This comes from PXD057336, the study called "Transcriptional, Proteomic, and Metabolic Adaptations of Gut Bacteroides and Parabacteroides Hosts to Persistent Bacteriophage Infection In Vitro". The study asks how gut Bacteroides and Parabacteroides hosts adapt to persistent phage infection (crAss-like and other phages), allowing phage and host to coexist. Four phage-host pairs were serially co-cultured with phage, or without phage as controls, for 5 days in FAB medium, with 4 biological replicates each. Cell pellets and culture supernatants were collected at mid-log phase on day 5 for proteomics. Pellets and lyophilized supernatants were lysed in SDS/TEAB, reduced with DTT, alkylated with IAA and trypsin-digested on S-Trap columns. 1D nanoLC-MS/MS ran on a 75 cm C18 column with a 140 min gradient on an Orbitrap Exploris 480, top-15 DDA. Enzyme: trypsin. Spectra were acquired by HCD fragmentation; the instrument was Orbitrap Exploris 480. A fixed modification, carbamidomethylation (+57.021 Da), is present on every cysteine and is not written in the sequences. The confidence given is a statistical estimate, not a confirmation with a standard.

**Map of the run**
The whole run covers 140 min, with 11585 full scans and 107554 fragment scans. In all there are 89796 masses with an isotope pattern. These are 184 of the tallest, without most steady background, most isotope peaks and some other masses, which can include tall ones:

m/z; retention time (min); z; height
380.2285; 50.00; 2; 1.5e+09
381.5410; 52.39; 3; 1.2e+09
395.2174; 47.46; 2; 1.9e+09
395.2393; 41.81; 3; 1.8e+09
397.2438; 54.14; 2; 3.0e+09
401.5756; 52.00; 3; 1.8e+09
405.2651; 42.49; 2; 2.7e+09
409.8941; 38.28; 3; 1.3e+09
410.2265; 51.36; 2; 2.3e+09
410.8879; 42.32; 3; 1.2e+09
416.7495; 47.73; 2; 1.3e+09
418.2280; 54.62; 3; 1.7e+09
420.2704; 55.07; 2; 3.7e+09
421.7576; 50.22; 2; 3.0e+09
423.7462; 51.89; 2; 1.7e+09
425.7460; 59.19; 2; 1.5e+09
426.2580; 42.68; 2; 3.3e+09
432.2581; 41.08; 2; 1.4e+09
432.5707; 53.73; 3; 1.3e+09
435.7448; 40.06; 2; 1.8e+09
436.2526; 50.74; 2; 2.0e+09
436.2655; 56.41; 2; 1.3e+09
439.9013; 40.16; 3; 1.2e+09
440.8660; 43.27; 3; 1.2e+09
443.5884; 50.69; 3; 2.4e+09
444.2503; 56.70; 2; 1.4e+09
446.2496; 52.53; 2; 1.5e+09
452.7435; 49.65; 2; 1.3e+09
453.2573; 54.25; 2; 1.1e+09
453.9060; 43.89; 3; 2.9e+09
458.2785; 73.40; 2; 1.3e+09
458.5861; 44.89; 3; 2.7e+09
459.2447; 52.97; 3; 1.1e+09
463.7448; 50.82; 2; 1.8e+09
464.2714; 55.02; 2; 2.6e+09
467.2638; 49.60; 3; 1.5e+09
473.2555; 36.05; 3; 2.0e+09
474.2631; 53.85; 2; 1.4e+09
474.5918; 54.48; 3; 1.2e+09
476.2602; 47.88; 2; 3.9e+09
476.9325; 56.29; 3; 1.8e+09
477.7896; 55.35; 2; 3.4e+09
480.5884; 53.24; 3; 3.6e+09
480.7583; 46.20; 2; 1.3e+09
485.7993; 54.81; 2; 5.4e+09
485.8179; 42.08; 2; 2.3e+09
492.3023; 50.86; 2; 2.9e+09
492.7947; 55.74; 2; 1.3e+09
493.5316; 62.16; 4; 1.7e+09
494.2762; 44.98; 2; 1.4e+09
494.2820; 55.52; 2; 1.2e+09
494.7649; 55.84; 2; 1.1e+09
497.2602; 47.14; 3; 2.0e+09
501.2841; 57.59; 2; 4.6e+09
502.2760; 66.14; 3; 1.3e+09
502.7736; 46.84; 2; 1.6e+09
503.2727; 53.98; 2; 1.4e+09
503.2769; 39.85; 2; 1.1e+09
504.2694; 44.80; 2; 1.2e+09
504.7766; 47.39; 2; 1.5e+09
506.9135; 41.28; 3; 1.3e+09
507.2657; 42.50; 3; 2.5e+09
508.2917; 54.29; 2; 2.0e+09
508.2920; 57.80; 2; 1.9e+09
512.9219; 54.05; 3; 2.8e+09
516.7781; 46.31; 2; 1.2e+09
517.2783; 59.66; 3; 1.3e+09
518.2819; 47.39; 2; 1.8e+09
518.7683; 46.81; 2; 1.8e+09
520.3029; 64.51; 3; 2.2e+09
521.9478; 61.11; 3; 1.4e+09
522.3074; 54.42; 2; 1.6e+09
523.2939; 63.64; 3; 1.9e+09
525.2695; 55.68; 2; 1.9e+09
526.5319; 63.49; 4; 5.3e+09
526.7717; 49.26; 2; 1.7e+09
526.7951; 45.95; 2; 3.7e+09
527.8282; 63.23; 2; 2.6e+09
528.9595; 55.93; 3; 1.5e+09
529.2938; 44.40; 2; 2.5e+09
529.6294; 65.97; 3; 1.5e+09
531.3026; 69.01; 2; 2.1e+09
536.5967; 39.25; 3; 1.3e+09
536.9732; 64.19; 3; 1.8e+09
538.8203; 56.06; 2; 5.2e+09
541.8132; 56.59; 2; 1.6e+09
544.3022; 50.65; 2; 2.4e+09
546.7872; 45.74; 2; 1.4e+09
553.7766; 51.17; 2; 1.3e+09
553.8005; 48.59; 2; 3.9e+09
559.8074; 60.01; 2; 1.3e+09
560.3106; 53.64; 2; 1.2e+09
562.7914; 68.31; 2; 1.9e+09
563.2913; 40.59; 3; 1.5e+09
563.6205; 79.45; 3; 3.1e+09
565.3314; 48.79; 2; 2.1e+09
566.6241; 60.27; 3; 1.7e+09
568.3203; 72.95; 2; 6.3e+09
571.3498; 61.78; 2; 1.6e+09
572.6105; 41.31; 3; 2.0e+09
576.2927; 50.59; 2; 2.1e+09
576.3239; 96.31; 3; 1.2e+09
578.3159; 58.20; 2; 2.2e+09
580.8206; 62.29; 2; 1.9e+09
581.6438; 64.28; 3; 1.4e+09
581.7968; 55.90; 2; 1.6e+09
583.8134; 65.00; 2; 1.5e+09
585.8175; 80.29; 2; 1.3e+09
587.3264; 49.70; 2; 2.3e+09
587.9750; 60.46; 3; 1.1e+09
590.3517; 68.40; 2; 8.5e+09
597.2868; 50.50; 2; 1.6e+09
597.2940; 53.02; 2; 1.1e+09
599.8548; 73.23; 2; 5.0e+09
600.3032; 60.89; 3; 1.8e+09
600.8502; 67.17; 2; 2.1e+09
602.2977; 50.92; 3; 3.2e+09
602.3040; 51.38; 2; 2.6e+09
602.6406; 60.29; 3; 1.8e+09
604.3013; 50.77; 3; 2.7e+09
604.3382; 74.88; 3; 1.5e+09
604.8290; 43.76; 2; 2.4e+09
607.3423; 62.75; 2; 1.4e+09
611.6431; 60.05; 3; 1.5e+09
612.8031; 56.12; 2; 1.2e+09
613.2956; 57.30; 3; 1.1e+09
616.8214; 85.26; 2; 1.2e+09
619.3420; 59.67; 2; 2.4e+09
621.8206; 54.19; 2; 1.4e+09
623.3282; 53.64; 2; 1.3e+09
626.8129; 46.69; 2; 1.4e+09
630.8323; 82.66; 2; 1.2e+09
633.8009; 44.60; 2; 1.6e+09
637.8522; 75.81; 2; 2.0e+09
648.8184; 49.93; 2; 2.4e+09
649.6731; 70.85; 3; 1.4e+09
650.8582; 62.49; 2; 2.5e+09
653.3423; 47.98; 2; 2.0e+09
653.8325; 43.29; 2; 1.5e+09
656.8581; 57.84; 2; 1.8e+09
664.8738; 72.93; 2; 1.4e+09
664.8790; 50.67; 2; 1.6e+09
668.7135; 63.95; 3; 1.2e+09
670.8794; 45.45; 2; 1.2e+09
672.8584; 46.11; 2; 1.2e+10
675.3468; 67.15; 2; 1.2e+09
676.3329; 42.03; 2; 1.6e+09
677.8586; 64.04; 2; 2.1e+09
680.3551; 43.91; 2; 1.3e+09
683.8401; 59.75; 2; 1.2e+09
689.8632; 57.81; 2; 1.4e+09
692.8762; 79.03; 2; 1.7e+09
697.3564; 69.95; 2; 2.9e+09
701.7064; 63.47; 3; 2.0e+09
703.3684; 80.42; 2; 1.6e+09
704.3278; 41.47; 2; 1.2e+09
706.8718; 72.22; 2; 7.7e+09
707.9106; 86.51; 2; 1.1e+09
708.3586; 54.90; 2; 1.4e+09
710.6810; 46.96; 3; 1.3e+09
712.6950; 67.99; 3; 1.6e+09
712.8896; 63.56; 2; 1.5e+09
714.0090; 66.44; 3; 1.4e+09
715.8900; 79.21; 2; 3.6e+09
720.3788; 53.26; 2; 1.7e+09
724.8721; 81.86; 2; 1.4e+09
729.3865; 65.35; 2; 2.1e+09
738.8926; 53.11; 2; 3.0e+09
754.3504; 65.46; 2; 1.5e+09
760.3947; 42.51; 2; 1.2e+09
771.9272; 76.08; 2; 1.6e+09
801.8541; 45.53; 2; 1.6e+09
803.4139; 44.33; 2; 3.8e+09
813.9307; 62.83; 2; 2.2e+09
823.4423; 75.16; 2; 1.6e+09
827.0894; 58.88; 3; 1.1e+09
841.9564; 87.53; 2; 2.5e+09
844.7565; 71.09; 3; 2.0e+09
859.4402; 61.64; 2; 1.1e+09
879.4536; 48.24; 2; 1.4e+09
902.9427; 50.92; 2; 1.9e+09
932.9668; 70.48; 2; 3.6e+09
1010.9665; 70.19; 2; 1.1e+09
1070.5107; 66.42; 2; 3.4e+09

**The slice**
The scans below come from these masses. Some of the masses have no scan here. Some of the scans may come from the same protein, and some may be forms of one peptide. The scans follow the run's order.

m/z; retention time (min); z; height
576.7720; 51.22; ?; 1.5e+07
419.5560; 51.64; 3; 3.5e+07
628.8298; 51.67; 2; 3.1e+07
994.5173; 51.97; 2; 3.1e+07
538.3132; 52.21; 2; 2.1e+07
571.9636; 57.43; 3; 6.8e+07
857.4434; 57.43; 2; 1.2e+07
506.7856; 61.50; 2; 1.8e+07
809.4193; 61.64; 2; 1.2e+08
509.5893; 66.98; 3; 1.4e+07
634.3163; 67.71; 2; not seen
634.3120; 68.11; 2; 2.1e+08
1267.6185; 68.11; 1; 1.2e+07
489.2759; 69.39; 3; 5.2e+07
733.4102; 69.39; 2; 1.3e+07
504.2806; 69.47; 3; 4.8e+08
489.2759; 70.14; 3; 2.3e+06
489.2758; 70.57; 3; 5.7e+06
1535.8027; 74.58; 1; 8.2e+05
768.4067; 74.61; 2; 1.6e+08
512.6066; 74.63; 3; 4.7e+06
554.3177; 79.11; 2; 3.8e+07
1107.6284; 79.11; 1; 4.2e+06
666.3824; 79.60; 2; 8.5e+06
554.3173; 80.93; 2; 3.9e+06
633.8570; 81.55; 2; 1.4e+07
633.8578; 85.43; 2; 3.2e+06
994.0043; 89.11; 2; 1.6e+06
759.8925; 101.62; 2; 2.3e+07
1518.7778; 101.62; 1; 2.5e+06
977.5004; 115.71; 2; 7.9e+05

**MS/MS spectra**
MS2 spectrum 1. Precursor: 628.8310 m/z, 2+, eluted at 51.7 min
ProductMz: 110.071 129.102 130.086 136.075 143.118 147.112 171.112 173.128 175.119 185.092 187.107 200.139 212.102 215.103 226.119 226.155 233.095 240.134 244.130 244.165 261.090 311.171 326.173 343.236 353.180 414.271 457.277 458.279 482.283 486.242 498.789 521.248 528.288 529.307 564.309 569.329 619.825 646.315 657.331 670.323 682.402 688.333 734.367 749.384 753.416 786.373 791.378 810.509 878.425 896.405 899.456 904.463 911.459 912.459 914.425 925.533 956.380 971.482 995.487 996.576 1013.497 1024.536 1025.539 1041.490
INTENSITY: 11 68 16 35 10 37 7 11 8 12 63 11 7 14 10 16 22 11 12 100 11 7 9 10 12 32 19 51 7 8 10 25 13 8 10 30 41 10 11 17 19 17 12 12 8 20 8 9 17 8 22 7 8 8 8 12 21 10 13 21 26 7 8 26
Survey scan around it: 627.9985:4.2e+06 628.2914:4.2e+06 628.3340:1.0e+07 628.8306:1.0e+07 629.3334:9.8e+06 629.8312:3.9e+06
Proposed peptides:
#1 EMADKLPEVPK, near certain, 99%
Labelled peaks: 129.102 = y1-H2O; 130.086 = y1-NH3; 147.112 = y1; 226.155 = y2-H2O; 233.095 = a2; 244.165 = y2; 261.090 = b2; 326.173 = int(PEV); 343.236 = y3; 498.789 = y9²⁺; 564.309 = y10²⁺; 569.329 = y5; 619.825 = parent-H2O²⁺; 670.323 = b6-H2O; 688.333 = b6; 810.509 = y7; 914.425 = b8; 925.533 = y8; 995.487 = b9-H2O; 996.576 = y9; 1013.497 = b9
Probably co-isolated: VGSILEEPQQR, charge 2, m/z 628.33; its peaks: 175.119 = y1; 244.130 = b3; 528.288 = y4; 657.331 = y5; 786.373 = y6; 899.456 = y7

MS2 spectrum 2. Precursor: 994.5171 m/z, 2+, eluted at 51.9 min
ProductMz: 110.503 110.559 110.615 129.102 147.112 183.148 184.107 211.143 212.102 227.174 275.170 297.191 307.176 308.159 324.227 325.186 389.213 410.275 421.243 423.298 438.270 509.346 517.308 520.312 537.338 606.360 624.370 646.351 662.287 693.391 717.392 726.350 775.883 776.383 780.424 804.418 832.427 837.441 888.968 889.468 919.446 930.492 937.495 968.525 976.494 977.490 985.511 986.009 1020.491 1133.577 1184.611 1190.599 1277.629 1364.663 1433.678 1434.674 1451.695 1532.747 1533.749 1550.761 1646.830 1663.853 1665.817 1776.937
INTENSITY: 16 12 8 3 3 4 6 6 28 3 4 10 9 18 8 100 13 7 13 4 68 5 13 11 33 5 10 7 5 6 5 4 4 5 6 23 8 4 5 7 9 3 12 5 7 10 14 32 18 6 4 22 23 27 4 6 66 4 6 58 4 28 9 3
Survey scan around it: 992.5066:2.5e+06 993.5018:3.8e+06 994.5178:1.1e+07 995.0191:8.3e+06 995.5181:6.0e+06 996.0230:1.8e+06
Proposed peptides:
#1 NPIIVSSSGLTDSAEKNQK, near certain, 99%
Labelled peaks: 129.102 = y1-H2O; 147.112 = y1; 183.148 = int(PI-CO); 184.107 = a2; 211.143 = int(PI); 212.102 = b2; 227.174 = int(II); 275.170 = y2; 297.191 = a3; 307.176 = b3-H2O; 308.159 = b3-NH3; 324.227 = int(PII); 325.186 = b3; 389.213 = y3; 410.275 = a4; 421.243 = b4-NH3; 423.298 = int(PIIV); 438.270 = b4; 509.346 = a5; 517.308 = y4; 520.312 = b5-NH3; 537.338 = b5; 606.360 = b6-H2O; 624.370 = b6; 646.351 = y5; 693.391 = b7-H2O; 717.392 = y6; 726.350 = y14²⁺; 775.883 = y15²⁺; 776.383 = y15²⁺ iso1; 780.424 = b8-H2O; 804.418 = y7; 832.427 = y16²⁺; 837.441 = b9-H2O; 888.968 = y17²⁺; 889.468 = y17²⁺ iso1; 919.446 = y8; 937.495 = y18²⁺; 985.511 = parent-H2O²⁺; 986.009 = parent-NH3²⁺; 1020.491 = y9; 1133.577 = y10; 1184.611 = b12; 1190.599 = y11; 1277.629 = y12; 1364.663 = y13; 1433.678 = y14-H2O; 1434.674 = y14-NH3; 1451.695 = y14; 1532.747 = y15-H2O; 1533.749 = y15-H2O iso1; 1550.761 = y15; 1646.830 = y16-NH3; 1663.853 = y16; 1776.937 = y17

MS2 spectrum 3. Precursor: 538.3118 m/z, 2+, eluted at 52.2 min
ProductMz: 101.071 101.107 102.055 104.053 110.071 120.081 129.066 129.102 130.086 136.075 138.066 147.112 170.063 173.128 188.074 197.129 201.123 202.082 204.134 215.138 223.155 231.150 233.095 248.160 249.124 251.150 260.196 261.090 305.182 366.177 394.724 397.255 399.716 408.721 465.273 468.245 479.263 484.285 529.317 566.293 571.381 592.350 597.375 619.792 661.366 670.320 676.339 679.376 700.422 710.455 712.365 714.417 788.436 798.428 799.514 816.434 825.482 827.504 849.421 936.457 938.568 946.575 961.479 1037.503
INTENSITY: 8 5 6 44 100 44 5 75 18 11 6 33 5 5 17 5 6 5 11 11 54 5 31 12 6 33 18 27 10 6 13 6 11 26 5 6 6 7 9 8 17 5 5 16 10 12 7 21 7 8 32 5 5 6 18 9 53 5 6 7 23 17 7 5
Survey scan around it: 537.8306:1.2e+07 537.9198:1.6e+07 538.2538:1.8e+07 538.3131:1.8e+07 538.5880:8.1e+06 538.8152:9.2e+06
Proposed peptides:
#1 HIDILSHIK, very likely, 90%
Labelled peaks: 101.107 = imm. K; 110.071 = imm. H; 129.102 = y1-H2O; 130.086 = y1-NH3; 147.112 = y1; 173.128 = int(LS-CO); 201.123 = int(LS); 223.155 = a2; 251.150 = b2; 260.196 = y2; 366.177 = b3; 397.255 = y3; 399.716 = b7-H2O²⁺; 408.721 = b7²⁺; 479.263 = b4; 484.285 = y4; 592.350 = b5; 597.375 = y5; 661.366 = b6-H2O; 679.376 = b6; 710.455 = y6; 788.436 = a7; 798.428 = b7-H2O; 816.434 = b7; 825.482 = y7; 938.568 = y8
Probably co-isolated: MEISNTSHPFYTGK, charge 3, m/z 537.92; its peaks: 204.134 = y2; 261.090 = b2; 305.182 = y3; 468.245 = y4; 712.365 = y6; 849.421 = y7; 936.457 = y8; 1037.503 = y9

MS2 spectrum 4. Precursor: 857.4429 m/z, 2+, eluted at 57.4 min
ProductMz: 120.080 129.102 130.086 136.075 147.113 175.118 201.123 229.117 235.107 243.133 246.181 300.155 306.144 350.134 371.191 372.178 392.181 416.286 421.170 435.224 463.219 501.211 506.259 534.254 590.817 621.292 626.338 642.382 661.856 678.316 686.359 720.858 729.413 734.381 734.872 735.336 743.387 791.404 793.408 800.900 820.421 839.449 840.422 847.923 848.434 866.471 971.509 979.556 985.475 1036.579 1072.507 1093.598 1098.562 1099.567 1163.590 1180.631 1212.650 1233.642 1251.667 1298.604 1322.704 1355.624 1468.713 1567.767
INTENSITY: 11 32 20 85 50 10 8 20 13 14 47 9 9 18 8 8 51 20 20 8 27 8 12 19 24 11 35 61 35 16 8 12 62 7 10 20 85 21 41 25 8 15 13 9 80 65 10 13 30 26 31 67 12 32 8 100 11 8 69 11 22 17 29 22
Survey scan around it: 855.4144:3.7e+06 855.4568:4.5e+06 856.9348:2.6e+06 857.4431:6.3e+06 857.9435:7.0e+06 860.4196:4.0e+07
Proposed peptides:
#1 LDYAASGGIHSPEGIVK, near certain, 99%
Labelled peaks: 129.102 = y1-H2O; 130.086 = y1-NH3; 136.075 = imm. Y; 147.113 = y1; 201.123 = a2; 229.117 = b2; 235.107 = int(YA); 246.181 = y2; 300.155 = int(EGI); 306.144 = int(YAA); 350.134 = int(DYA); 392.181 = b3; 416.286 = y4; 421.170 = int(DYAA); 435.224 = a4; 463.219 = b4; 506.259 = a5; 534.254 = b5; 590.817 = y12²⁺; 621.292 = b6; 626.338 = y13²⁺; 642.382 = y6; 661.856 = y14²⁺; 729.413 = y7; 734.381 = y15-H2O²⁺; 735.336 = b8; 743.387 = y15²⁺; 800.900 = y16²⁺; 848.434 = parent-H2O²⁺; 866.471 = y8; 979.556 = y9; 985.475 = b10; 1036.579 = y10; 1072.507 = b11; 1093.598 = y11; 1180.631 = y12; 1251.667 = y13; 1298.604 = b13; 1322.704 = y14; 1355.624 = b14; 1468.713 = b15; 1567.767 = b16

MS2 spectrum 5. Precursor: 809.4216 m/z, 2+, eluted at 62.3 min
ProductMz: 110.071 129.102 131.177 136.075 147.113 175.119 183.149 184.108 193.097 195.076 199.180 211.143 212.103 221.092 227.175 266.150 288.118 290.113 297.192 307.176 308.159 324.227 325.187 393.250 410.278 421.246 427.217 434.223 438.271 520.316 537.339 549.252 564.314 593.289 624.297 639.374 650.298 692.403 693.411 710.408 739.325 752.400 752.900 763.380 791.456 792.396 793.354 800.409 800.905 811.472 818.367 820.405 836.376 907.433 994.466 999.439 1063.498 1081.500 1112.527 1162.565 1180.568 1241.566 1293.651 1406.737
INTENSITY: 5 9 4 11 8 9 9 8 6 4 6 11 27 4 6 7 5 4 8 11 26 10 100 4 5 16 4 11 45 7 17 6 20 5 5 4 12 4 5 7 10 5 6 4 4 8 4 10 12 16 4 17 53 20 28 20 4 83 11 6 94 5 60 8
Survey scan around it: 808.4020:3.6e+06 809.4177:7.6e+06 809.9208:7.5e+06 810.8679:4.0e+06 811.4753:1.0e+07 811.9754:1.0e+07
Compared with scan 2, the neutral mass is about 370.19 Da lighter. Recurring here: that scan's b2, b3, b4, b5 and y1. Shifted by that mass: scan 2's y7 to 434.223 (y4 here), y8 to 549.252 (y5 here), y9 to 650.298 (y6 here), y10 to 763.380 (y7 here), y11 to 820.405 (y8 here).
Proposed peptides:
#1 NPIIVSSSGLTDSAEK, near certain, 99%
Labelled peaks: 129.102 = y1-H2O; 147.113 = y1; 183.149 = int(PI-CO); 184.108 = a2; 195.076 = b2-NH3; 199.180 = int(II-CO); 211.143 = int(PI); 212.103 = b2; 227.175 = int(II); 288.118 = int(SAE); 297.192 = a3; 307.176 = b3-H2O; 308.159 = b3-NH3; 324.227 = int(PII); 325.187 = b3; 410.278 = a4; 421.246 = b4-NH3; 434.223 = y4; 438.271 = b4; 520.316 = b5-NH3; 537.339 = b5; 549.252 = y5; 650.298 = y6; 752.400 = y15²⁺; 752.900 = y15²⁺ iso1; 763.380 = y7; 800.409 = parent-H2O²⁺; 800.905 = parent-NH3²⁺; 820.405 = y8; 907.433 = y9; 994.466 = y10; 1063.498 = y11-H2O; 1081.500 = y11; 1162.565 = y12-H2O; 1180.568 = y12; 1293.651 = y13; 1406.737 = y14
Probably co-isolated: GYSAELYPDGEAGYK, charge 2, m/z 810.37; its peaks: 221.092 = b2; 624.297 = y6; 739.325 = y7; 836.376 = y8; 999.439 = y9; 1112.527 = y10; 1241.566 = y11

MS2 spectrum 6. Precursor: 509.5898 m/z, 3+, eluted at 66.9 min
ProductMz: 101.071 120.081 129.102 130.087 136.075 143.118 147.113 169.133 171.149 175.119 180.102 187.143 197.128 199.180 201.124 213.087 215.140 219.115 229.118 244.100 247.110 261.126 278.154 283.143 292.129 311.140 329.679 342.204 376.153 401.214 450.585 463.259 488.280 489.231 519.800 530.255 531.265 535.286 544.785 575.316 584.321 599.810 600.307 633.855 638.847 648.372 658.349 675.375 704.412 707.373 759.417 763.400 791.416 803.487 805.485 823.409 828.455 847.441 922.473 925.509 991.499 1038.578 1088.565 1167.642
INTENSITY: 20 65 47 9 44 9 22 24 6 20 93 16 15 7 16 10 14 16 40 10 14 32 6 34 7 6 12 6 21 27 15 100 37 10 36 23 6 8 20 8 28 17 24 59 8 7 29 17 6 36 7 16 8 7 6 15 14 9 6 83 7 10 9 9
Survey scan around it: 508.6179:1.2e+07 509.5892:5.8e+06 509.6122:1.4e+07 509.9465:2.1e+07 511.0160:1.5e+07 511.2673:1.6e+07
Proposed peptides:
#1 FYQPDIDIEKMK, near certain, 99%
Labelled peaks: 101.071 = imm. Q; 120.081 = imm. F; 129.102 = y1-H2O; 130.087 = y1-NH3; 136.075 = imm. Y; 147.113 = y1; 261.126 = y2-NH3; 278.154 = y2; 283.143 = a2; 311.140 = b2; 342.204 = int(IDI); 535.286 = y4; 544.785 = y9²⁺; 599.810 = y10-H2O²⁺; 600.307 = y10-NH3²⁺; 648.372 = y5; 763.400 = y6; 991.499 = y8; 1088.565 = y9
Probably co-isolated: IM(ox)VELPGIKEPER, charge 3, m/z 509.61; its peaks: 175.119 = y1; 401.214 = y3; 530.255 = y4; 658.349 = y5; 828.455 = y7; 925.509 = y8; 1167.642 = y10

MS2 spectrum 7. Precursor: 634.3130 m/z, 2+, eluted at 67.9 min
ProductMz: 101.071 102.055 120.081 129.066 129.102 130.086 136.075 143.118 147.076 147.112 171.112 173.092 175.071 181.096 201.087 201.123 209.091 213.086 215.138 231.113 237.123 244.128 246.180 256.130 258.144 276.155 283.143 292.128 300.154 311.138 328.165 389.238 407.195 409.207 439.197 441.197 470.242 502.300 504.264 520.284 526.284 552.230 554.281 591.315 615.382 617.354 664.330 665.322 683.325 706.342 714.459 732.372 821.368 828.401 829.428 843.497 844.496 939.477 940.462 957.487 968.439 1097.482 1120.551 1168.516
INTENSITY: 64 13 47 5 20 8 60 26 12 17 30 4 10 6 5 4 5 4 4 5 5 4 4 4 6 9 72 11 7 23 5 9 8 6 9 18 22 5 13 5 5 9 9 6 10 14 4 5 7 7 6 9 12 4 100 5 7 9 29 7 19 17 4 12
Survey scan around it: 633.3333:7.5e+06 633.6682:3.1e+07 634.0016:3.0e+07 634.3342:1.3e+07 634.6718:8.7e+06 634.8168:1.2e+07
Relative to scan 6, the neutral mass is about 259.14 Da lighter. Recurring here: scan 6's b2 and y1. Moved by the same mass: that scan's y4 to 276.155 (y2 here), y5 to 389.238 (y3 here), y6 to 504.264 (y4 here), y8 to 732.372 (y6 here), y9 to 829.428 (y7 here).
Proposed peptides:
#1 FYQPDIDIEK, near certain, 99%
Labelled peaks: 101.071 = imm. Q; 102.055 = imm. E; 120.081 = imm. F; 129.102 = y1-H2O; 130.086 = y1-NH3; 136.075 = imm. Y; 147.112 = y1; 213.086 = int(PD); 258.144 = y2-H2O; 276.155 = y2; 283.143 = a2; 292.128 = int(YQ); 311.138 = b2; 389.238 = y3; 439.197 = b3; 441.197 = int(PDID); 470.242 = y8-H2O²⁺; 504.264 = y4; 554.281 = int(PDIDI); 617.354 = y5; 683.325 = int(PDIDIE); 732.372 = y6; 829.428 = y7; 939.477 = y8-H2O; 940.462 = y8-NH3; 957.487 = y8; 1120.551 = y9
Probably co-isolated: VAEFDDALMEK, charge 2, m/z 634.30; its peaks: 171.112 = b2; 300.154 = b3; 407.195 = y3; 591.315 = y5; 706.342 = y6; 821.368 = y7; 968.439 = y8; 1097.482 = y9; 1168.516 = y10

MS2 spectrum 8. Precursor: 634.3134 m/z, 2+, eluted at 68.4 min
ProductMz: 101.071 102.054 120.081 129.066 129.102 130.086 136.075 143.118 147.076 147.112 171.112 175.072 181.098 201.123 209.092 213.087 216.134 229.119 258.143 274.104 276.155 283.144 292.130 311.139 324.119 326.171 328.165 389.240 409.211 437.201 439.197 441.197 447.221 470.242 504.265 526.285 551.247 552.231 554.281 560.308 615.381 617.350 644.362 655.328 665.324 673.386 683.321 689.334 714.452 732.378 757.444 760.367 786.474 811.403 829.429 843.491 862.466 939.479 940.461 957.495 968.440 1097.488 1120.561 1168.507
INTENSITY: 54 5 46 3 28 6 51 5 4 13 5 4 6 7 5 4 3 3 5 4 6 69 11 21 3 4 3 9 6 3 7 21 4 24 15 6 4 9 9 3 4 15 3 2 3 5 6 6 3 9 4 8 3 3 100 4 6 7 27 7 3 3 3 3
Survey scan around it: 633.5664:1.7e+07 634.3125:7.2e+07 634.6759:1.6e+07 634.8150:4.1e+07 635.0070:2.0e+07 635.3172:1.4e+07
The same precursor as scan 7 and at about the same time. Shared peaks include that scan's y2, y3, y4, y5, y6, y7, y8 and y9.
Proposed peptides:
#1 FYQPDIDIEK, near certain, 99%
Labelled peaks: 101.071 = imm. Q; 102.054 = imm. E; 120.081 = imm. F; 129.102 = y1-H2O; 130.086 = y1-NH3; 136.075 = imm. Y; 147.112 = y1; 201.123 = int(DI-CO); 213.087 = int(PD); 229.119 = int(DI); 258.143 = y2-H2O; 276.155 = y2; 283.144 = a2; 292.130 = int(YQ); 311.139 = b2; 326.171 = int(PDI); 389.240 = y3; 439.197 = b3; 441.197 = int(PDID); 470.242 = y8-H2O²⁺; 504.265 = y4; 554.281 = int(PDIDI); 617.350 = y5; 683.321 = int(PDIDIE); 732.378 = y6; 829.429 = y7; 939.479 = y8-H2O; 940.461 = y8-NH3; 957.495 = y8; 1120.561 = y9

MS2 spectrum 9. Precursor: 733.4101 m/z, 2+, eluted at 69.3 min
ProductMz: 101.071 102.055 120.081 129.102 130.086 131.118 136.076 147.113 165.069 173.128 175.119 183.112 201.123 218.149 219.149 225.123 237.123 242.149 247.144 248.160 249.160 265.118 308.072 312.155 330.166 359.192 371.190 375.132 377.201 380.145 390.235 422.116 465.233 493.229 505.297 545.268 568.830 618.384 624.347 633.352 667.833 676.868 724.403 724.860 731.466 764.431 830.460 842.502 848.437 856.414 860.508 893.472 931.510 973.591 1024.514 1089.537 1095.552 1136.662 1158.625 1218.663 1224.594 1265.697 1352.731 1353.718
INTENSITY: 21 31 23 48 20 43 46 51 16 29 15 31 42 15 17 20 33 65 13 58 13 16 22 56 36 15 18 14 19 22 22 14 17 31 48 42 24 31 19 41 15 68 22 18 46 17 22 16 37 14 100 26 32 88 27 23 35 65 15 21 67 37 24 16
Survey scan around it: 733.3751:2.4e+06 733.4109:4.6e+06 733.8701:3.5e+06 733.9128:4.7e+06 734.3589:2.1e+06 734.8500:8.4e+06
Proposed peptides:
#1 LSEYLELIKETK, near certain, 99%
Labelled peaks: 102.055 = imm. E; 129.102 = y1-H2O; 130.086 = y1-NH3; 136.076 = imm. Y; 147.113 = y1; 173.128 = a2; 183.112 = b2-H2O; 201.123 = b2; 248.160 = y2; 312.155 = b3-H2O; 330.166 = b3; 359.192 = y3-H2O; 377.201 = y3; 380.145 = int(SEY); 465.233 = a4; 493.229 = b4; 505.297 = y4; 568.830 = y9²⁺; 618.384 = y5; 624.347 = y10-H2O²⁺; 633.352 = y10²⁺; 676.868 = y11²⁺; 724.403 = parent-H2O²⁺; 731.466 = y6; 842.502 = y7-H2O; 848.437 = b7; 860.508 = y7; 973.591 = y8; 1136.662 = y9; 1218.663 = b10; 1265.697 = y10; 1352.731 = y11
Probably co-isolated: LQEAMEQFVAATK, charge 2, m/z 733.36; its peaks: 242.149 = b2; 371.190 = b3; 390.235 = y4; 764.431 = y7; 893.472 = y8; 1024.514 = y9; 1095.552 = y10; 1224.594 = y11

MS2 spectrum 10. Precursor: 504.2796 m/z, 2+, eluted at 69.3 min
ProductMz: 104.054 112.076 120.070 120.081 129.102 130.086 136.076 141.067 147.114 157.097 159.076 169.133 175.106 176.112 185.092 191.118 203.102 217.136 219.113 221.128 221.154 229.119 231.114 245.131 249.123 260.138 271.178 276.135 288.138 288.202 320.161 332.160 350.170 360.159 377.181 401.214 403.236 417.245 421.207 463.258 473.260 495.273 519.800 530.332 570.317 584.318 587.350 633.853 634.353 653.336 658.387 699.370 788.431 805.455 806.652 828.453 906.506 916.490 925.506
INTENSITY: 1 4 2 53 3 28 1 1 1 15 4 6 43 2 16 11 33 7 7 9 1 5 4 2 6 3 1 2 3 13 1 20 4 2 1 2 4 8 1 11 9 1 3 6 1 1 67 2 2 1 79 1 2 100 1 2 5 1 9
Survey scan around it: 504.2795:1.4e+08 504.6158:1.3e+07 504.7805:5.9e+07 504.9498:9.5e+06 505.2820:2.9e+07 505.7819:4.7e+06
Proposed peptides:
#1 TTFAGLELR, near certain, 99%
Labelled peaks: 120.081 = imm. F; 175.106 = a2; 185.092 = b2-H2O; 191.118 = int(FA-CO); 203.102 = b2; 219.113 = int(FA); 221.128 = int(TF-CO); 231.114 = int(TF-H2O); 249.123 = int(TF); 271.178 = y2-NH3; 276.135 = int(FAG); 288.202 = y2; 320.161 = int(TFA); 332.160 = b3-H2O; 350.170 = b3; 377.181 = int(TFAG); 403.236 = y7²⁺; 417.245 = y3; 421.207 = b4; 495.273 = parent-H2O²⁺; 530.332 = y4; 570.317 = y5-NH3; 587.350 = y5; 658.387 = y6; 788.431 = y7-NH3; 805.455 = y7; 906.506 = y8

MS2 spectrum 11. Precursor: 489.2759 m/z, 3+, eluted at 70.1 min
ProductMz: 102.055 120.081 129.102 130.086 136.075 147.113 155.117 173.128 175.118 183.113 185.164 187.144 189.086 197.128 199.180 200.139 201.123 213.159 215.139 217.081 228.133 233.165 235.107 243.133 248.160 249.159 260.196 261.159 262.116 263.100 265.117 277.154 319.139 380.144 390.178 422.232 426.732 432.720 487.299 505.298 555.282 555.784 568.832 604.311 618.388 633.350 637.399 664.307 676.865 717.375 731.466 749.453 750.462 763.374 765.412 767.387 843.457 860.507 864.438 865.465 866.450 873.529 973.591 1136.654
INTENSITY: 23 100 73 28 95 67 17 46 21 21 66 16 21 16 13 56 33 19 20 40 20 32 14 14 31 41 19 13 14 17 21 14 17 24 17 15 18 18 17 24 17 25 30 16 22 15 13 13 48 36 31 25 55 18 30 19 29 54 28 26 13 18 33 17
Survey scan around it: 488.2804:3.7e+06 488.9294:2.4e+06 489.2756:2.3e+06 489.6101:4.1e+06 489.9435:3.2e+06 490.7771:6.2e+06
Same neutral mass as scan 9, in a different charge state. Shared peaks include scan 9's y4, y6, y7, y8, y9, y9²⁺, y10²⁺ and y11²⁺.
Proposed peptides:
#1 LSEYLELIKETK, near certain, 99%
Labelled peaks: 102.055 = imm. E; 129.102 = y1-H2O; 130.086 = y1-NH3; 136.075 = imm. Y; 147.113 = y1; 173.128 = a2; 183.113 = b2-H2O; 201.123 = b2; 248.160 = y2; 380.144 = int(SEY); 487.299 = y8²⁺; 505.298 = y4; 568.832 = y9²⁺; 633.350 = y10²⁺; 676.865 = y11²⁺; 731.466 = y6; 860.507 = y7; 973.591 = y8; 1136.654 = y9

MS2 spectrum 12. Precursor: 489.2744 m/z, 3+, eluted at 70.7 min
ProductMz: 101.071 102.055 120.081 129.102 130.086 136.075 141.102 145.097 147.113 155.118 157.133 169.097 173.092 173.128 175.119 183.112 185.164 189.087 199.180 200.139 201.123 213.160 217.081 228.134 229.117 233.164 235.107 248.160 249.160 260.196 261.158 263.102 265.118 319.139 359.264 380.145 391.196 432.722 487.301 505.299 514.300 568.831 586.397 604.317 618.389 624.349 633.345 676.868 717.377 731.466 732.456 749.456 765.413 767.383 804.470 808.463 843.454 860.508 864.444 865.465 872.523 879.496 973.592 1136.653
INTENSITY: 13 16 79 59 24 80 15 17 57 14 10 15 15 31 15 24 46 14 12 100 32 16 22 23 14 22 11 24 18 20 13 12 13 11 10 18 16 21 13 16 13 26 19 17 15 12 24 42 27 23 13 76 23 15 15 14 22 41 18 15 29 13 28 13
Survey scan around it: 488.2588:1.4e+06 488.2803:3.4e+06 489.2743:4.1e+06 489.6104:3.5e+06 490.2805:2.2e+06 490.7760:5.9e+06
Same neutral mass as scan 9, in a different charge state. The peaks in common include that scan's y2, y4, y6, y7, y8, y9, y9²⁺ and y11²⁺.
Proposed peptides:
#1 LSEYLELIKETK, near certain, 99%
Labelled peaks: 102.055 = imm. E; 129.102 = y1-H2O; 130.086 = y1-NH3; 136.075 = imm. Y; 147.113 = y1; 173.128 = a2; 183.112 = b2-H2O; 201.123 = b2; 248.160 = y2; 380.145 = int(SEY); 487.301 = y8²⁺; 505.299 = y4; 568.831 = y9²⁺; 624.349 = y10-H2O²⁺; 676.868 = y11²⁺; 731.466 = y6; 860.508 = y7; 973.592 = y8; 1136.653 = y9

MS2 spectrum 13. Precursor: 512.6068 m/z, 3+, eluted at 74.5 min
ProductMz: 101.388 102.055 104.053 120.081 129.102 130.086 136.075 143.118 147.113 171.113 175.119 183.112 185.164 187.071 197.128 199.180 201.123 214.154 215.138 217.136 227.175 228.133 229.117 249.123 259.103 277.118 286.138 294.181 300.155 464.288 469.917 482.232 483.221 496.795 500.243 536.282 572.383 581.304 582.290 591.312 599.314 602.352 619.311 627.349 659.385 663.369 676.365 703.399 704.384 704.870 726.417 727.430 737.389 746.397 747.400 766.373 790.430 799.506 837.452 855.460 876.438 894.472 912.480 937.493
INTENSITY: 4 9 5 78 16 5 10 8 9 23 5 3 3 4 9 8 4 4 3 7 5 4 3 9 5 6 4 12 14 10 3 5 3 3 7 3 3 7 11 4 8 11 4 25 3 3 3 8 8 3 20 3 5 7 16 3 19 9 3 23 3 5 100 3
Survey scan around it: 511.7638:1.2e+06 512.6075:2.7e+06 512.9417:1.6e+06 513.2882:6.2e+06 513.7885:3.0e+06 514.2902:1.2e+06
Proposed peptides:
#1 QISGNVFSTGADLVK, near certain, 99%
Labelled peaks: 120.081 = imm. F; 129.102 = y1-H2O; 130.086 = y1-NH3; 147.113 = y1; 214.154 = a2; 259.103 = int(SGN); 469.917 = y14³⁺; 482.232 = b5-H2O; 483.221 = b5-NH3; 500.243 = b5; 581.304 = b6-H2O; 582.290 = b6-NH3; 599.314 = b6; 602.352 = y6; 703.399 = y7; 704.384 = y14²⁺; 790.430 = y8; 937.493 = y9
Probably co-isolated: IGEVYGIFK, charge 2, m/z 513.29; its peaks: 171.113 = b2; 294.181 = y2; 300.155 = b3; 464.288 = y4; 619.311 = b6; 627.349 = y5; 726.417 = y6; 855.460 = y7; 912.480 = y8

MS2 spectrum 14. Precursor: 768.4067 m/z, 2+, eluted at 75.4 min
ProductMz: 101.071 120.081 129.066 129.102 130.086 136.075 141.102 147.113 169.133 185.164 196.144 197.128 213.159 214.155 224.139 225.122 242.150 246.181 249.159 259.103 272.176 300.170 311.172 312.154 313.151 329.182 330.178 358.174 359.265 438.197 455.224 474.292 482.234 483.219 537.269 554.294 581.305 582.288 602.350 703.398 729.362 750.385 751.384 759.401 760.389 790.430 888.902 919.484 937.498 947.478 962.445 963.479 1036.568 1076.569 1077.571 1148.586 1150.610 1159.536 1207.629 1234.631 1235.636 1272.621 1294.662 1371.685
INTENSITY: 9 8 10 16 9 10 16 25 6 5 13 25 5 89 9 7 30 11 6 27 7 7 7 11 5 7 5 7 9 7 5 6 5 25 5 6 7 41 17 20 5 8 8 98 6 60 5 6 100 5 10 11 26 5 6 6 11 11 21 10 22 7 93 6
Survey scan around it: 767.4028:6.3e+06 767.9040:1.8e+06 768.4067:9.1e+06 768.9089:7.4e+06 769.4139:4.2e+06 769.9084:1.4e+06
Same neutral mass as scan 13, in a different charge state. The peaks in common include scan 13's y1, y6, y7, y8 and y9.
Proposed peptides:
#1 QISGNVFSTGADLVK, near certain, 99%
Labelled peaks: 101.071 = a1; 120.081 = imm. F; 129.066 = int(GA); 129.102 = y1-H2O; 130.086 = y1-NH3; 147.113 = y1; 185.164 = int(LV-CO); 213.159 = int(LV); 214.155 = a2; 224.139 = b2-H2O; 225.122 = b2-NH3; 242.150 = b2; 246.181 = y2; 259.103 = int(SGN); 311.172 = b3-H2O; 312.154 = b3-NH3; 329.182 = b3; 358.174 = int(SGNV); 359.265 = y3; 474.292 = y4; 482.234 = b5-H2O; 483.219 = b5-NH3; 581.305 = b6-H2O; 582.288 = b6-NH3; 602.350 = y6; 703.398 = y7; 729.362 = b7-NH3; 759.401 = parent-H2O²⁺; 790.430 = y8; 919.484 = y9-H2O; 937.498 = y9; 1036.568 = y10; 1150.610 = y11; 1159.536 = b12-H2O; 1207.629 = y12; 1272.621 = b13-H2O; 1294.662 = y13; 1371.685 = b14-H2O

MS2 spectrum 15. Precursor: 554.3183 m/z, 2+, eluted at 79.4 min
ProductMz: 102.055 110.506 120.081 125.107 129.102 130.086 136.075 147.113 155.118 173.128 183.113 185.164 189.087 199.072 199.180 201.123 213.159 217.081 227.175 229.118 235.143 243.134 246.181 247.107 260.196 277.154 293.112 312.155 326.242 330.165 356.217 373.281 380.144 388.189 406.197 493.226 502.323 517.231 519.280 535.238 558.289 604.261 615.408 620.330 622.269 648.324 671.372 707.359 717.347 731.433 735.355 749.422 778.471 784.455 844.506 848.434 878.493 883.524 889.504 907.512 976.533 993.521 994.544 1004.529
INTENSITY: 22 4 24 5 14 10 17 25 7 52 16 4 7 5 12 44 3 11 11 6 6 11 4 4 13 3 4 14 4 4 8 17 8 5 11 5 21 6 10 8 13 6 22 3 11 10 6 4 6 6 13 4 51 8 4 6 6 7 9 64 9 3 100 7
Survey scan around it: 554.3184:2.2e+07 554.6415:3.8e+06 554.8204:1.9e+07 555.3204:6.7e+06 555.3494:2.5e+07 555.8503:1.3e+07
Against scan 12, the neutral mass is about 358.18 Da lighter. Shared peaks include that scan's b2 and y1. Shifted by that mass: that scan's y6 to 373.281 (y3 here), y7 to 502.323 (y4 here), y8 to 615.408 (y5 here), y9 to 778.471 (y6 here).
Proposed peptides:
#1 LSEYLELIK, near certain, 99%
Labelled peaks: 102.055 = imm. E; 129.102 = y1-H2O; 130.086 = y1-NH3; 136.075 = imm. Y; 147.113 = y1; 173.128 = a2; 183.113 = b2-H2O; 189.087 = int(SE-CO); 199.072 = int(SE-H2O); 199.180 = int(LI-CO); 201.123 = b2; 217.081 = int(SE); 227.175 = int(LI); 243.134 = int(LE); 260.196 = y2; 277.154 = int(YL); 293.112 = int(EY); 312.155 = b3-H2O; 330.165 = b3; 356.217 = int(LEL); 373.281 = y3; 380.144 = int(SEY); 388.189 = int(EYL-H2O); 406.197 = int(EYL); 493.226 = b4; 502.323 = y4; 519.280 = int(YLEL); 535.238 = int(EYLE); 615.408 = y5; 707.359 = a6; 717.347 = b6-H2O; 735.355 = b6; 778.471 = y6; 848.434 = b7; 889.504 = y7-H2O; 907.512 = y7; 976.533 = y8-H2O; 994.544 = y8

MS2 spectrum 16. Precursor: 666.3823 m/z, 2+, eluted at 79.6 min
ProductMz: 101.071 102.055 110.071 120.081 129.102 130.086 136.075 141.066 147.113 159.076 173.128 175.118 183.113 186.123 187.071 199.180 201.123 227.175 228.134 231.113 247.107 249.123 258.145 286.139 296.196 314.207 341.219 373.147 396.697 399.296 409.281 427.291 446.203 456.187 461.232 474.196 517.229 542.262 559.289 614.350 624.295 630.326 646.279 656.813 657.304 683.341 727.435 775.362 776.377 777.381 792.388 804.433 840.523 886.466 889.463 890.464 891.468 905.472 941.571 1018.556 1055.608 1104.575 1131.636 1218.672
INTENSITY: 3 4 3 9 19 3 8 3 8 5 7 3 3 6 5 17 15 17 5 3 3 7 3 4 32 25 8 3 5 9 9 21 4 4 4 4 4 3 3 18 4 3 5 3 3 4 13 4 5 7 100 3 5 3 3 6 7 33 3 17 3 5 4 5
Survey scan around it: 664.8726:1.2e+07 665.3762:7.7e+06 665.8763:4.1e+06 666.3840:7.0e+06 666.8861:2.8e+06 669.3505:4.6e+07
Proposed peptides:
#1 ISIIIPAYNAEK, near certain, 99%
Labelled peaks: 102.055 = imm. E; 129.102 = y1-H2O; 130.086 = y1-NH3; 136.075 = imm. Y; 147.113 = y1; 173.128 = a2; 183.113 = b2-H2O; 199.180 = int(II-CO); 201.123 = b2; 227.175 = int(II); 258.145 = y2-H2O; 296.196 = b3-H2O; 314.207 = b3; 396.697 = y7²⁺; 399.296 = a4; 409.281 = b4-H2O; 427.291 = b4; 446.203 = int(PAYN); 461.232 = y4; 624.295 = y5; 646.279 = int(PAYNAE); 775.362 = y7-NH3; 792.388 = y7; 905.472 = y8; 1018.556 = y9; 1131.636 = y10; 1218.672 = y11
Probably co-isolated: EFNTIIPEIQK, charge 2, m/z 666.37; its peaks: 614.350 = y5; 727.435 = y6; 840.523 = y7; 941.571 = y8; 1055.608 = y9

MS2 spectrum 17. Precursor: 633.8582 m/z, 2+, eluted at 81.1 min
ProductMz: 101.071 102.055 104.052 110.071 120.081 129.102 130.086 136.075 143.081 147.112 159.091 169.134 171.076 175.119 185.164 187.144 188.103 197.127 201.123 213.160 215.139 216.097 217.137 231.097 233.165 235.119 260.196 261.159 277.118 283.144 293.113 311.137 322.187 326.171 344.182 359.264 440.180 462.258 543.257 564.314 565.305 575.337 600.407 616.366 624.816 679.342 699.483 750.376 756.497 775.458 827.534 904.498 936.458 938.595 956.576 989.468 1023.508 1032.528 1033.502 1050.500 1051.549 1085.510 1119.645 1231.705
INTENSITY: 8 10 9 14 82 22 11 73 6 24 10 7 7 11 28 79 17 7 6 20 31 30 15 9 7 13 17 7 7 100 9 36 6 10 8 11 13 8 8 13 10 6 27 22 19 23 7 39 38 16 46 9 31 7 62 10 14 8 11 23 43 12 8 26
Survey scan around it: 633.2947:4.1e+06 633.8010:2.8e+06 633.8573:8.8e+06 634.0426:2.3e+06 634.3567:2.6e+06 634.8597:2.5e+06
Proposed peptides:
#1 FYEAGVGAIVLK, near certain, 99%
Labelled peaks: 102.055 = imm. E; 120.081 = imm. F; 129.102 = y1-H2O; 130.086 = y1-NH3; 136.075 = imm. Y; 147.112 = y1; 185.164 = int(IV-CO); 213.160 = int(IV); 260.196 = y2; 283.144 = a2; 293.113 = int(YE); 311.137 = b2; 359.264 = y3; 440.180 = b3; 600.407 = y6; 756.497 = y8; 827.534 = y9; 956.576 = y10; 1119.645 = y11
Probably co-isolated: NTNWADEIFR, charge 2, m/z 633.30; its peaks: 175.119 = y1; 216.097 = b2; 322.187 = y2; 564.314 = y4; 679.342 = y5; 750.376 = y6; 936.458 = y7; 1050.500 = y8

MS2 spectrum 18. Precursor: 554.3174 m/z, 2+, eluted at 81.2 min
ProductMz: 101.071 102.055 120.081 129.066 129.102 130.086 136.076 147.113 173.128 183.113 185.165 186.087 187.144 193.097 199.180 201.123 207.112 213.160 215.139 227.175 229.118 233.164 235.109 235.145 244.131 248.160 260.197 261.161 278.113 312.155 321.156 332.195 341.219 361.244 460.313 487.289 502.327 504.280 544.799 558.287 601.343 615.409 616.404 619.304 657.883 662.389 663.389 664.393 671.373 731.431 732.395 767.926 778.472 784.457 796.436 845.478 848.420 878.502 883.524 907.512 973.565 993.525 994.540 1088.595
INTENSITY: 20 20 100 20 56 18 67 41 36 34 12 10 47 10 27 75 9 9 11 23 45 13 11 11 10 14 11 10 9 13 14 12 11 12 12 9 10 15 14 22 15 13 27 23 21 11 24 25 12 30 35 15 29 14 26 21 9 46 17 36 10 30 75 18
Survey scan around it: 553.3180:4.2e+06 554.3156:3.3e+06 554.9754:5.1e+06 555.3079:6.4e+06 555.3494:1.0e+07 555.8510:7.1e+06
The same precursor as scan 15, but 2 min later. Shared peaks include that scan's b2, y1, y2, y4, y5, y6, y7 and y8.
Proposed peptides:
#1 LSEYLELIK, near certain, 99%
Labelled peaks: 102.055 = imm. E; 129.102 = y1-H2O; 130.086 = y1-NH3; 136.076 = imm. Y; 147.113 = y1; 173.128 = a2; 183.113 = b2-H2O; 201.123 = b2; 260.197 = y2; 312.155 = b3-H2O; 502.327 = y4; 615.409 = y5; 778.472 = y6; 907.512 = y7; 994.540 = y8
Probably co-isolated: AGGYLIDKILDTAGQK, charge 3, m/z 554.97; its peaks: 129.066 = b2; 186.087 = b3; 332.195 = y3; 504.280 = y5; 619.304 = y6; 973.565 = y9; 1088.595 = y10

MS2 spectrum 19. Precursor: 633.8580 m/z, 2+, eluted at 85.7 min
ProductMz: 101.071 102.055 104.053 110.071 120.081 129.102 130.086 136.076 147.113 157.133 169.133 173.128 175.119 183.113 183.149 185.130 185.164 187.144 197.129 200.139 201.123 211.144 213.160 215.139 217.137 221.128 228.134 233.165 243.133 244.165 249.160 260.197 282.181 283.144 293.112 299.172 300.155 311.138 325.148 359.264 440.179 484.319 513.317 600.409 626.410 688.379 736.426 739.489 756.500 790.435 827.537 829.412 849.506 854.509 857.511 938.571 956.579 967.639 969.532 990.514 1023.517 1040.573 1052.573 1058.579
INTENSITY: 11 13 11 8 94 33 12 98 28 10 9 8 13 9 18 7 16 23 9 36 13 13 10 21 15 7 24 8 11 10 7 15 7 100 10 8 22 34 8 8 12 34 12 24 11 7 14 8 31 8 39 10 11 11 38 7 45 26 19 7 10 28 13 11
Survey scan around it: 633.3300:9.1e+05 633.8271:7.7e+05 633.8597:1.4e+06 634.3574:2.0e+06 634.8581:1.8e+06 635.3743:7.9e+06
Same precursor as scan 17, but 5 min later. Recurring here: that scan's b3, y1, y2, y3, y6, y8, y9 and y10.
Proposed peptides:
#1 FYEAGVGAIVLK, near certain, 99%
Labelled peaks: 102.055 = imm. E; 120.081 = imm. F; 129.102 = y1-H2O; 130.086 = y1-NH3; 136.076 = imm. Y; 147.113 = y1; 157.133 = int(AI-CO); 185.130 = int(AI); 185.164 = int(IV-CO); 213.160 = int(IV); 228.134 = int(AGV); 260.197 = y2; 283.144 = a2; 293.112 = int(YE); 311.138 = b2; 359.264 = y3; 440.179 = b3; 600.409 = y6; 756.500 = y8; 827.537 = y9; 938.571 = y10-H2O; 956.579 = y10

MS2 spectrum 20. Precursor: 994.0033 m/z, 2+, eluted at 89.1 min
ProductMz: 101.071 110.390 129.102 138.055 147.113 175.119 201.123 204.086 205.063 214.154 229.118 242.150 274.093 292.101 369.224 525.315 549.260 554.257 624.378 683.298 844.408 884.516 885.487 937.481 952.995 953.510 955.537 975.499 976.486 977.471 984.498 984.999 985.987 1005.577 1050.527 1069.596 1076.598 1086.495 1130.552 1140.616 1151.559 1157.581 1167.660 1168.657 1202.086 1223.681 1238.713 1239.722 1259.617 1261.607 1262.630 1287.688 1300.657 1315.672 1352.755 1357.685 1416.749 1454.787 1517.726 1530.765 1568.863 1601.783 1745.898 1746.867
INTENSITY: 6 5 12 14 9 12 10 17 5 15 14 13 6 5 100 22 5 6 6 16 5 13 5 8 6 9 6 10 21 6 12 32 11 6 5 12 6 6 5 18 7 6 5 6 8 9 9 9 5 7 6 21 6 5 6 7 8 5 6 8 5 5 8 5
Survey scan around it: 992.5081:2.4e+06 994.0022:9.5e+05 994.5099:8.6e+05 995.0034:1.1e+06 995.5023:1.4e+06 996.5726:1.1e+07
Proposed peptides:
#1 QITNNEFANAM(ox)LVGVPPR, near certain, 99%
Labelled peaks: 101.071 = a1; 175.119 = y1; 214.154 = a2; 242.150 = b2; 369.224 = y3; 525.315 = y5; 554.257 = b5-NH3; 624.378 = y6; 683.298 = b6-NH3; 884.516 = y8; 955.537 = y9; 984.999 = parent-H2O²⁺; 1069.596 = y10; 1086.495 = b10-NH3; 1140.616 = y11; 1223.681 = y12-CH4SO; 1287.688 = y12; 1416.749 = y13; 1530.765 = y14; 1601.783 = b15-NH3

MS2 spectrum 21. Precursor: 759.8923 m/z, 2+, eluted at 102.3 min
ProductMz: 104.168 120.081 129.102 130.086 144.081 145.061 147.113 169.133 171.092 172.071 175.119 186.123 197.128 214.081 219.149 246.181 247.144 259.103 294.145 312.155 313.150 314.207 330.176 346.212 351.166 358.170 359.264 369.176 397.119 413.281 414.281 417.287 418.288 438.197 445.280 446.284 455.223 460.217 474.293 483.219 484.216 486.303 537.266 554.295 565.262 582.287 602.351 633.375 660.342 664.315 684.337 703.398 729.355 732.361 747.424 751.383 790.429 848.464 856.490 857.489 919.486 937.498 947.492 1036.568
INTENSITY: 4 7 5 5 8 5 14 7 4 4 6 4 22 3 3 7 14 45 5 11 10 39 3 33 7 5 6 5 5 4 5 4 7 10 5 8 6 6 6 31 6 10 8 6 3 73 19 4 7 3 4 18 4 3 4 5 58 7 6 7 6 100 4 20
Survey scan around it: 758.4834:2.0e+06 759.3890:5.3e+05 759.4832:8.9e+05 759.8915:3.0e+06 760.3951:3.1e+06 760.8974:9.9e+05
Relative to scan 13, the neutral mass is about 17.03 Da lighter. Recurring here: scan 13's y1, y6, y7, y8 and y9. Moved by the same mass: scan 13's b5 to 483.219, b6 to 582.287.
Proposed peptides:
#1 (pyro)-QISGNVFSTGADLVK, near certain, 99%
Labelled peaks: 120.081 = imm. F; 129.102 = y1-H2O; 130.086 = y1-NH3; 145.061 = int(SG); 147.113 = y1; 172.071 = int(GN); 197.128 = a2; 219.149 = int(VF-CO); 246.181 = y2; 247.144 = int(VF); 259.103 = int(SGN); 294.145 = b3-H2O; 312.155 = b3; 351.166 = b4-H2O; 358.170 = int(SGNV); 359.264 = y3; 369.176 = b4; 455.223 = a5; 474.293 = y4; 483.219 = b5; 554.295 = a6; 565.262 = b6-NH3; 582.287 = b6; 602.351 = y6; 703.398 = y7; 729.355 = b7; 751.383 = parent-NH3²⁺; 790.429 = y8; 919.486 = y9-H2O; 937.498 = y9; 1036.568 = y10

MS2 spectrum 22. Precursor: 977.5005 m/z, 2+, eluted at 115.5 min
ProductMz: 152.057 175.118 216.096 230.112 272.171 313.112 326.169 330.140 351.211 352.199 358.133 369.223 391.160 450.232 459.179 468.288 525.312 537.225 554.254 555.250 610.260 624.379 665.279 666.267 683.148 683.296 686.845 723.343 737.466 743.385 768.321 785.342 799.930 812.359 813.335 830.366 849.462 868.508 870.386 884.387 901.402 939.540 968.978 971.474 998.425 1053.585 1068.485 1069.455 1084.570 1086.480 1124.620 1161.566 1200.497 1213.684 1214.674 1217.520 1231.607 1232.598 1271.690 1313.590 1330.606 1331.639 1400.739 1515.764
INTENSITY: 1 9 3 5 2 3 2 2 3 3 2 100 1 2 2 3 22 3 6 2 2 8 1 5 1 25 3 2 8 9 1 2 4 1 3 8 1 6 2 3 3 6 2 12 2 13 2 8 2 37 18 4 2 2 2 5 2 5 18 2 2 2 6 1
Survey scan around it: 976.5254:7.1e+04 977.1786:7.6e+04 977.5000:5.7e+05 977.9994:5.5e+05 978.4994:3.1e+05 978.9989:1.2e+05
Compared with scan 20, this peptide measures about 33.01 Da lighter. Recurring here: that scan's y1, y3, y5 and y6.
Proposed peptides:
#1 (pyro)-QITNNEFANAMLVGVPPR, near certain, 99%
Labelled peaks: 175.118 = y1; 216.096 = int(TN); 272.171 = y2; 326.169 = b3; 330.140 = int(TNN); 351.211 = y3-H2O; 352.199 = y3-NH3; 358.133 = int(NNE); 369.223 = y3; 391.160 = int(NEF); 459.179 = int(TNNE); 468.288 = y4; 525.312 = y5; 537.225 = b5-NH3; 554.254 = b5; 624.379 = y6; 666.267 = b6-NH3; 683.296 = b6; 737.466 = y7; 812.359 = b7-H2O; 813.335 = b7-NH3; 830.366 = b7; 868.508 = y8; 901.402 = b8; 939.540 = y9; 968.978 = parent-NH3²⁺; 998.425 = b9-NH3; 1053.585 = y10; 1069.455 = b10-NH3; 1086.480 = b10; 1124.620 = y11; 1200.497 = b11-NH3; 1217.520 = b11; 1271.690 = y12; 1330.606 = b12; 1400.739 = y13

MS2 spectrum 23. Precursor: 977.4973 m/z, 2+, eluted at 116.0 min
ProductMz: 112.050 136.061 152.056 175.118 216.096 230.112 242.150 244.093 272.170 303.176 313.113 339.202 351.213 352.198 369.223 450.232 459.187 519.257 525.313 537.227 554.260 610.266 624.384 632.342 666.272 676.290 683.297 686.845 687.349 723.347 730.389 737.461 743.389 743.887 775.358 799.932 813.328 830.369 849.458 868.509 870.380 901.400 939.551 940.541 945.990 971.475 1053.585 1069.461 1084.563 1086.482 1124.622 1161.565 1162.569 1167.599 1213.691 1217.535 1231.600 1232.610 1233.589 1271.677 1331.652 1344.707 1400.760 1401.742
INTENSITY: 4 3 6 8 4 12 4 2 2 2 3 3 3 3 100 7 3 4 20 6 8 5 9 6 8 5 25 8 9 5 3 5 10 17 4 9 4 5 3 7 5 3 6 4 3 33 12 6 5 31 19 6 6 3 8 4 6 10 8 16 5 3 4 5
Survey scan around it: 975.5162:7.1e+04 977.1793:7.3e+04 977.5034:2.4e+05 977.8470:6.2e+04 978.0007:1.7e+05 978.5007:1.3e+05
The same precursor as scan 22 and at about the same time. Shared peaks include that scan's y6, y7, y8, y9, y10, y11, y12 and y13.
Proposed peptides:
#1 (pyro)-QITNNEFANAMLVGVPPR, near certain, 99%
Labelled peaks: 175.118 = y1; 216.096 = int(TN); 244.093 = int(NE); 272.170 = y2; 351.213 = y3-H2O; 352.198 = y3-NH3; 369.223 = y3; 525.313 = y5; 537.227 = b5-NH3; 554.260 = b5; 624.384 = y6; 666.272 = b6-NH3; 683.297 = b6; 737.461 = y7; 813.328 = b7-NH3; 830.369 = b7; 868.509 = y8; 901.400 = b8; 939.551 = y9; 1053.585 = y10; 1069.461 = b10-NH3; 1086.482 = b10; 1124.622 = y11; 1217.535 = b11; 1271.677 = y12; 1400.760 = y13

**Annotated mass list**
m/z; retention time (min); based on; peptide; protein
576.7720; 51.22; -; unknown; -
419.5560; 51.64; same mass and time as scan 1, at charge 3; EMADKLPEVPK; Gfo/Idh/MocA family oxidoreductase (A0A3E4I3W4)
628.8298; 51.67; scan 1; EMADKLPEVPK; Gfo/Idh/MocA family oxidoreductase (A0A3E4I3W4)
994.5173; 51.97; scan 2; NPIIVSSSGLTDSAEKNQK; dihydrouracil dehydrogenase (NAD(+)) (A0A3E4I5F2)
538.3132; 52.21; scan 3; HIDILSHIK; dihydrouracil dehydrogenase (NAD(+)) (A0A3E4I5F2)
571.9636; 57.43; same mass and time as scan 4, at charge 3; LDYAASGGIHSPEGIVK; dihydrouracil dehydrogenase (NAD(+)) (A0A3E4I5F2)
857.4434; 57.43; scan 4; LDYAASGGIHSPEGIVK; dihydrouracil dehydrogenase (NAD(+)) (A0A3E4I5F2)
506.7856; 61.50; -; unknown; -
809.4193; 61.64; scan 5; NPIIVSSSGLTDSAEK; dihydrouracil dehydrogenase (NAD(+)) (A0A3E4I5F2)
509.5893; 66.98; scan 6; FYQPDIDIEKMK; dihydrouracil dehydrogenase (NAD(+)) (A0A3E4I5F2)
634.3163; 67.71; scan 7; FYQPDIDIEK; dihydrouracil dehydrogenase (NAD(+)) (A0A3E4I5F2)
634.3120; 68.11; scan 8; FYQPDIDIEK; dihydrouracil dehydrogenase (NAD(+)) (A0A3E4I5F2)
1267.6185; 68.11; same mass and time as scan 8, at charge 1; FYQPDIDIEK; dihydrouracil dehydrogenase (NAD(+)) (A0A3E4I5F2)
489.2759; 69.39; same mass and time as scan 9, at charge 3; LSEYLELIKETK; dihydrouracil dehydrogenase (NAD(+)) (A0A3E4I5F2)
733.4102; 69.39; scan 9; LSEYLELIKETK; dihydrouracil dehydrogenase (NAD(+)) (A0A3E4I5F2)
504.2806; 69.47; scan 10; TTFAGLELR; dihydrouracil dehydrogenase (NAD(+)) (A0A3E4I5F2)
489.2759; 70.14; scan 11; LSEYLELIKETK; dihydrouracil dehydrogenase (NAD(+)) (A0A3E4I5F2)
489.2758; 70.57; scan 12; LSEYLELIKETK; dihydrouracil dehydrogenase (NAD(+)) (A0A3E4I5F2)
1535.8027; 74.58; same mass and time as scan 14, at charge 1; QISGNVFSTGADLVK; dihydrouracil dehydrogenase (NAD(+)) (A0A3E4I5F2)
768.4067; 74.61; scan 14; QISGNVFSTGADLVK; dihydrouracil dehydrogenase (NAD(+)) (A0A3E4I5F2)
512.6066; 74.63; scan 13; QISGNVFSTGADLVK; dihydrouracil dehydrogenase (NAD(+)) (A0A3E4I5F2)
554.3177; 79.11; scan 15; LSEYLELIK; dihydrouracil dehydrogenase (NAD(+)) (A0A3E4I5F2)
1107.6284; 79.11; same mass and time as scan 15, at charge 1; LSEYLELIK; dihydrouracil dehydrogenase (NAD(+)) (A0A3E4I5F2)
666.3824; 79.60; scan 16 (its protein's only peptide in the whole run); ISIIIPAYNAEK; Putative glycosyltransferase EpsJ (A0A6N2X0Y3) (rests on one peptide)
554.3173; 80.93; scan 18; LSEYLELIK; dihydrouracil dehydrogenase (NAD(+)) (A0A3E4I5F2)
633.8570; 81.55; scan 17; FYEAGVGAIVLK; dihydrouracil dehydrogenase (NAD(+)) (A0A3E4I5F2)
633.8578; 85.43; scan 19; FYEAGVGAIVLK; dihydrouracil dehydrogenase (NAD(+)) (A0A3E4I5F2)
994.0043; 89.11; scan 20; QITNNEFANAM(ox)LVGVPPR; Gfo/Idh/MocA family oxidoreductase (A0A3E4I3W4)
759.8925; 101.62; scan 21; (pyro)-QISGNVFSTGADLVK; dihydrouracil dehydrogenase (NAD(+)) (A0A3E4I5F2)
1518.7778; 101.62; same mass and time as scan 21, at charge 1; (pyro)-QISGNVFSTGADLVK; dihydrouracil dehydrogenase (NAD(+)) (A0A3E4I5F2)
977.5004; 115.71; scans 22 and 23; (pyro)-QITNNEFANAMLVGVPPR; Gfo/Idh/MocA family oxidoreductase (A0A3E4I3W4)

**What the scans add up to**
- Scans 1, 20, 22 and 23: 2 peptides of Gfo/Idh/MocA family oxidoreductase (DWX27_01355, A0A3E4I3W4, Bacteroides intestinalis). These scans cover residues 382-392 and 446-463 of its 472 residues.
- Scans 2, 3, 4, 5, 6, 7, 8, 9, 10, 11, 12, 13, 14, 15, 17, 18, 19 and 21: 11 peptides of dihydrouracil dehydrogenase (NAD(+)) (DW712_22425, A0A3E4I5F2, Bacteroides intestinalis). These scans cover residues 6-45, 81-92, 148-156, 195-221 and 236-252 of its 325 residues.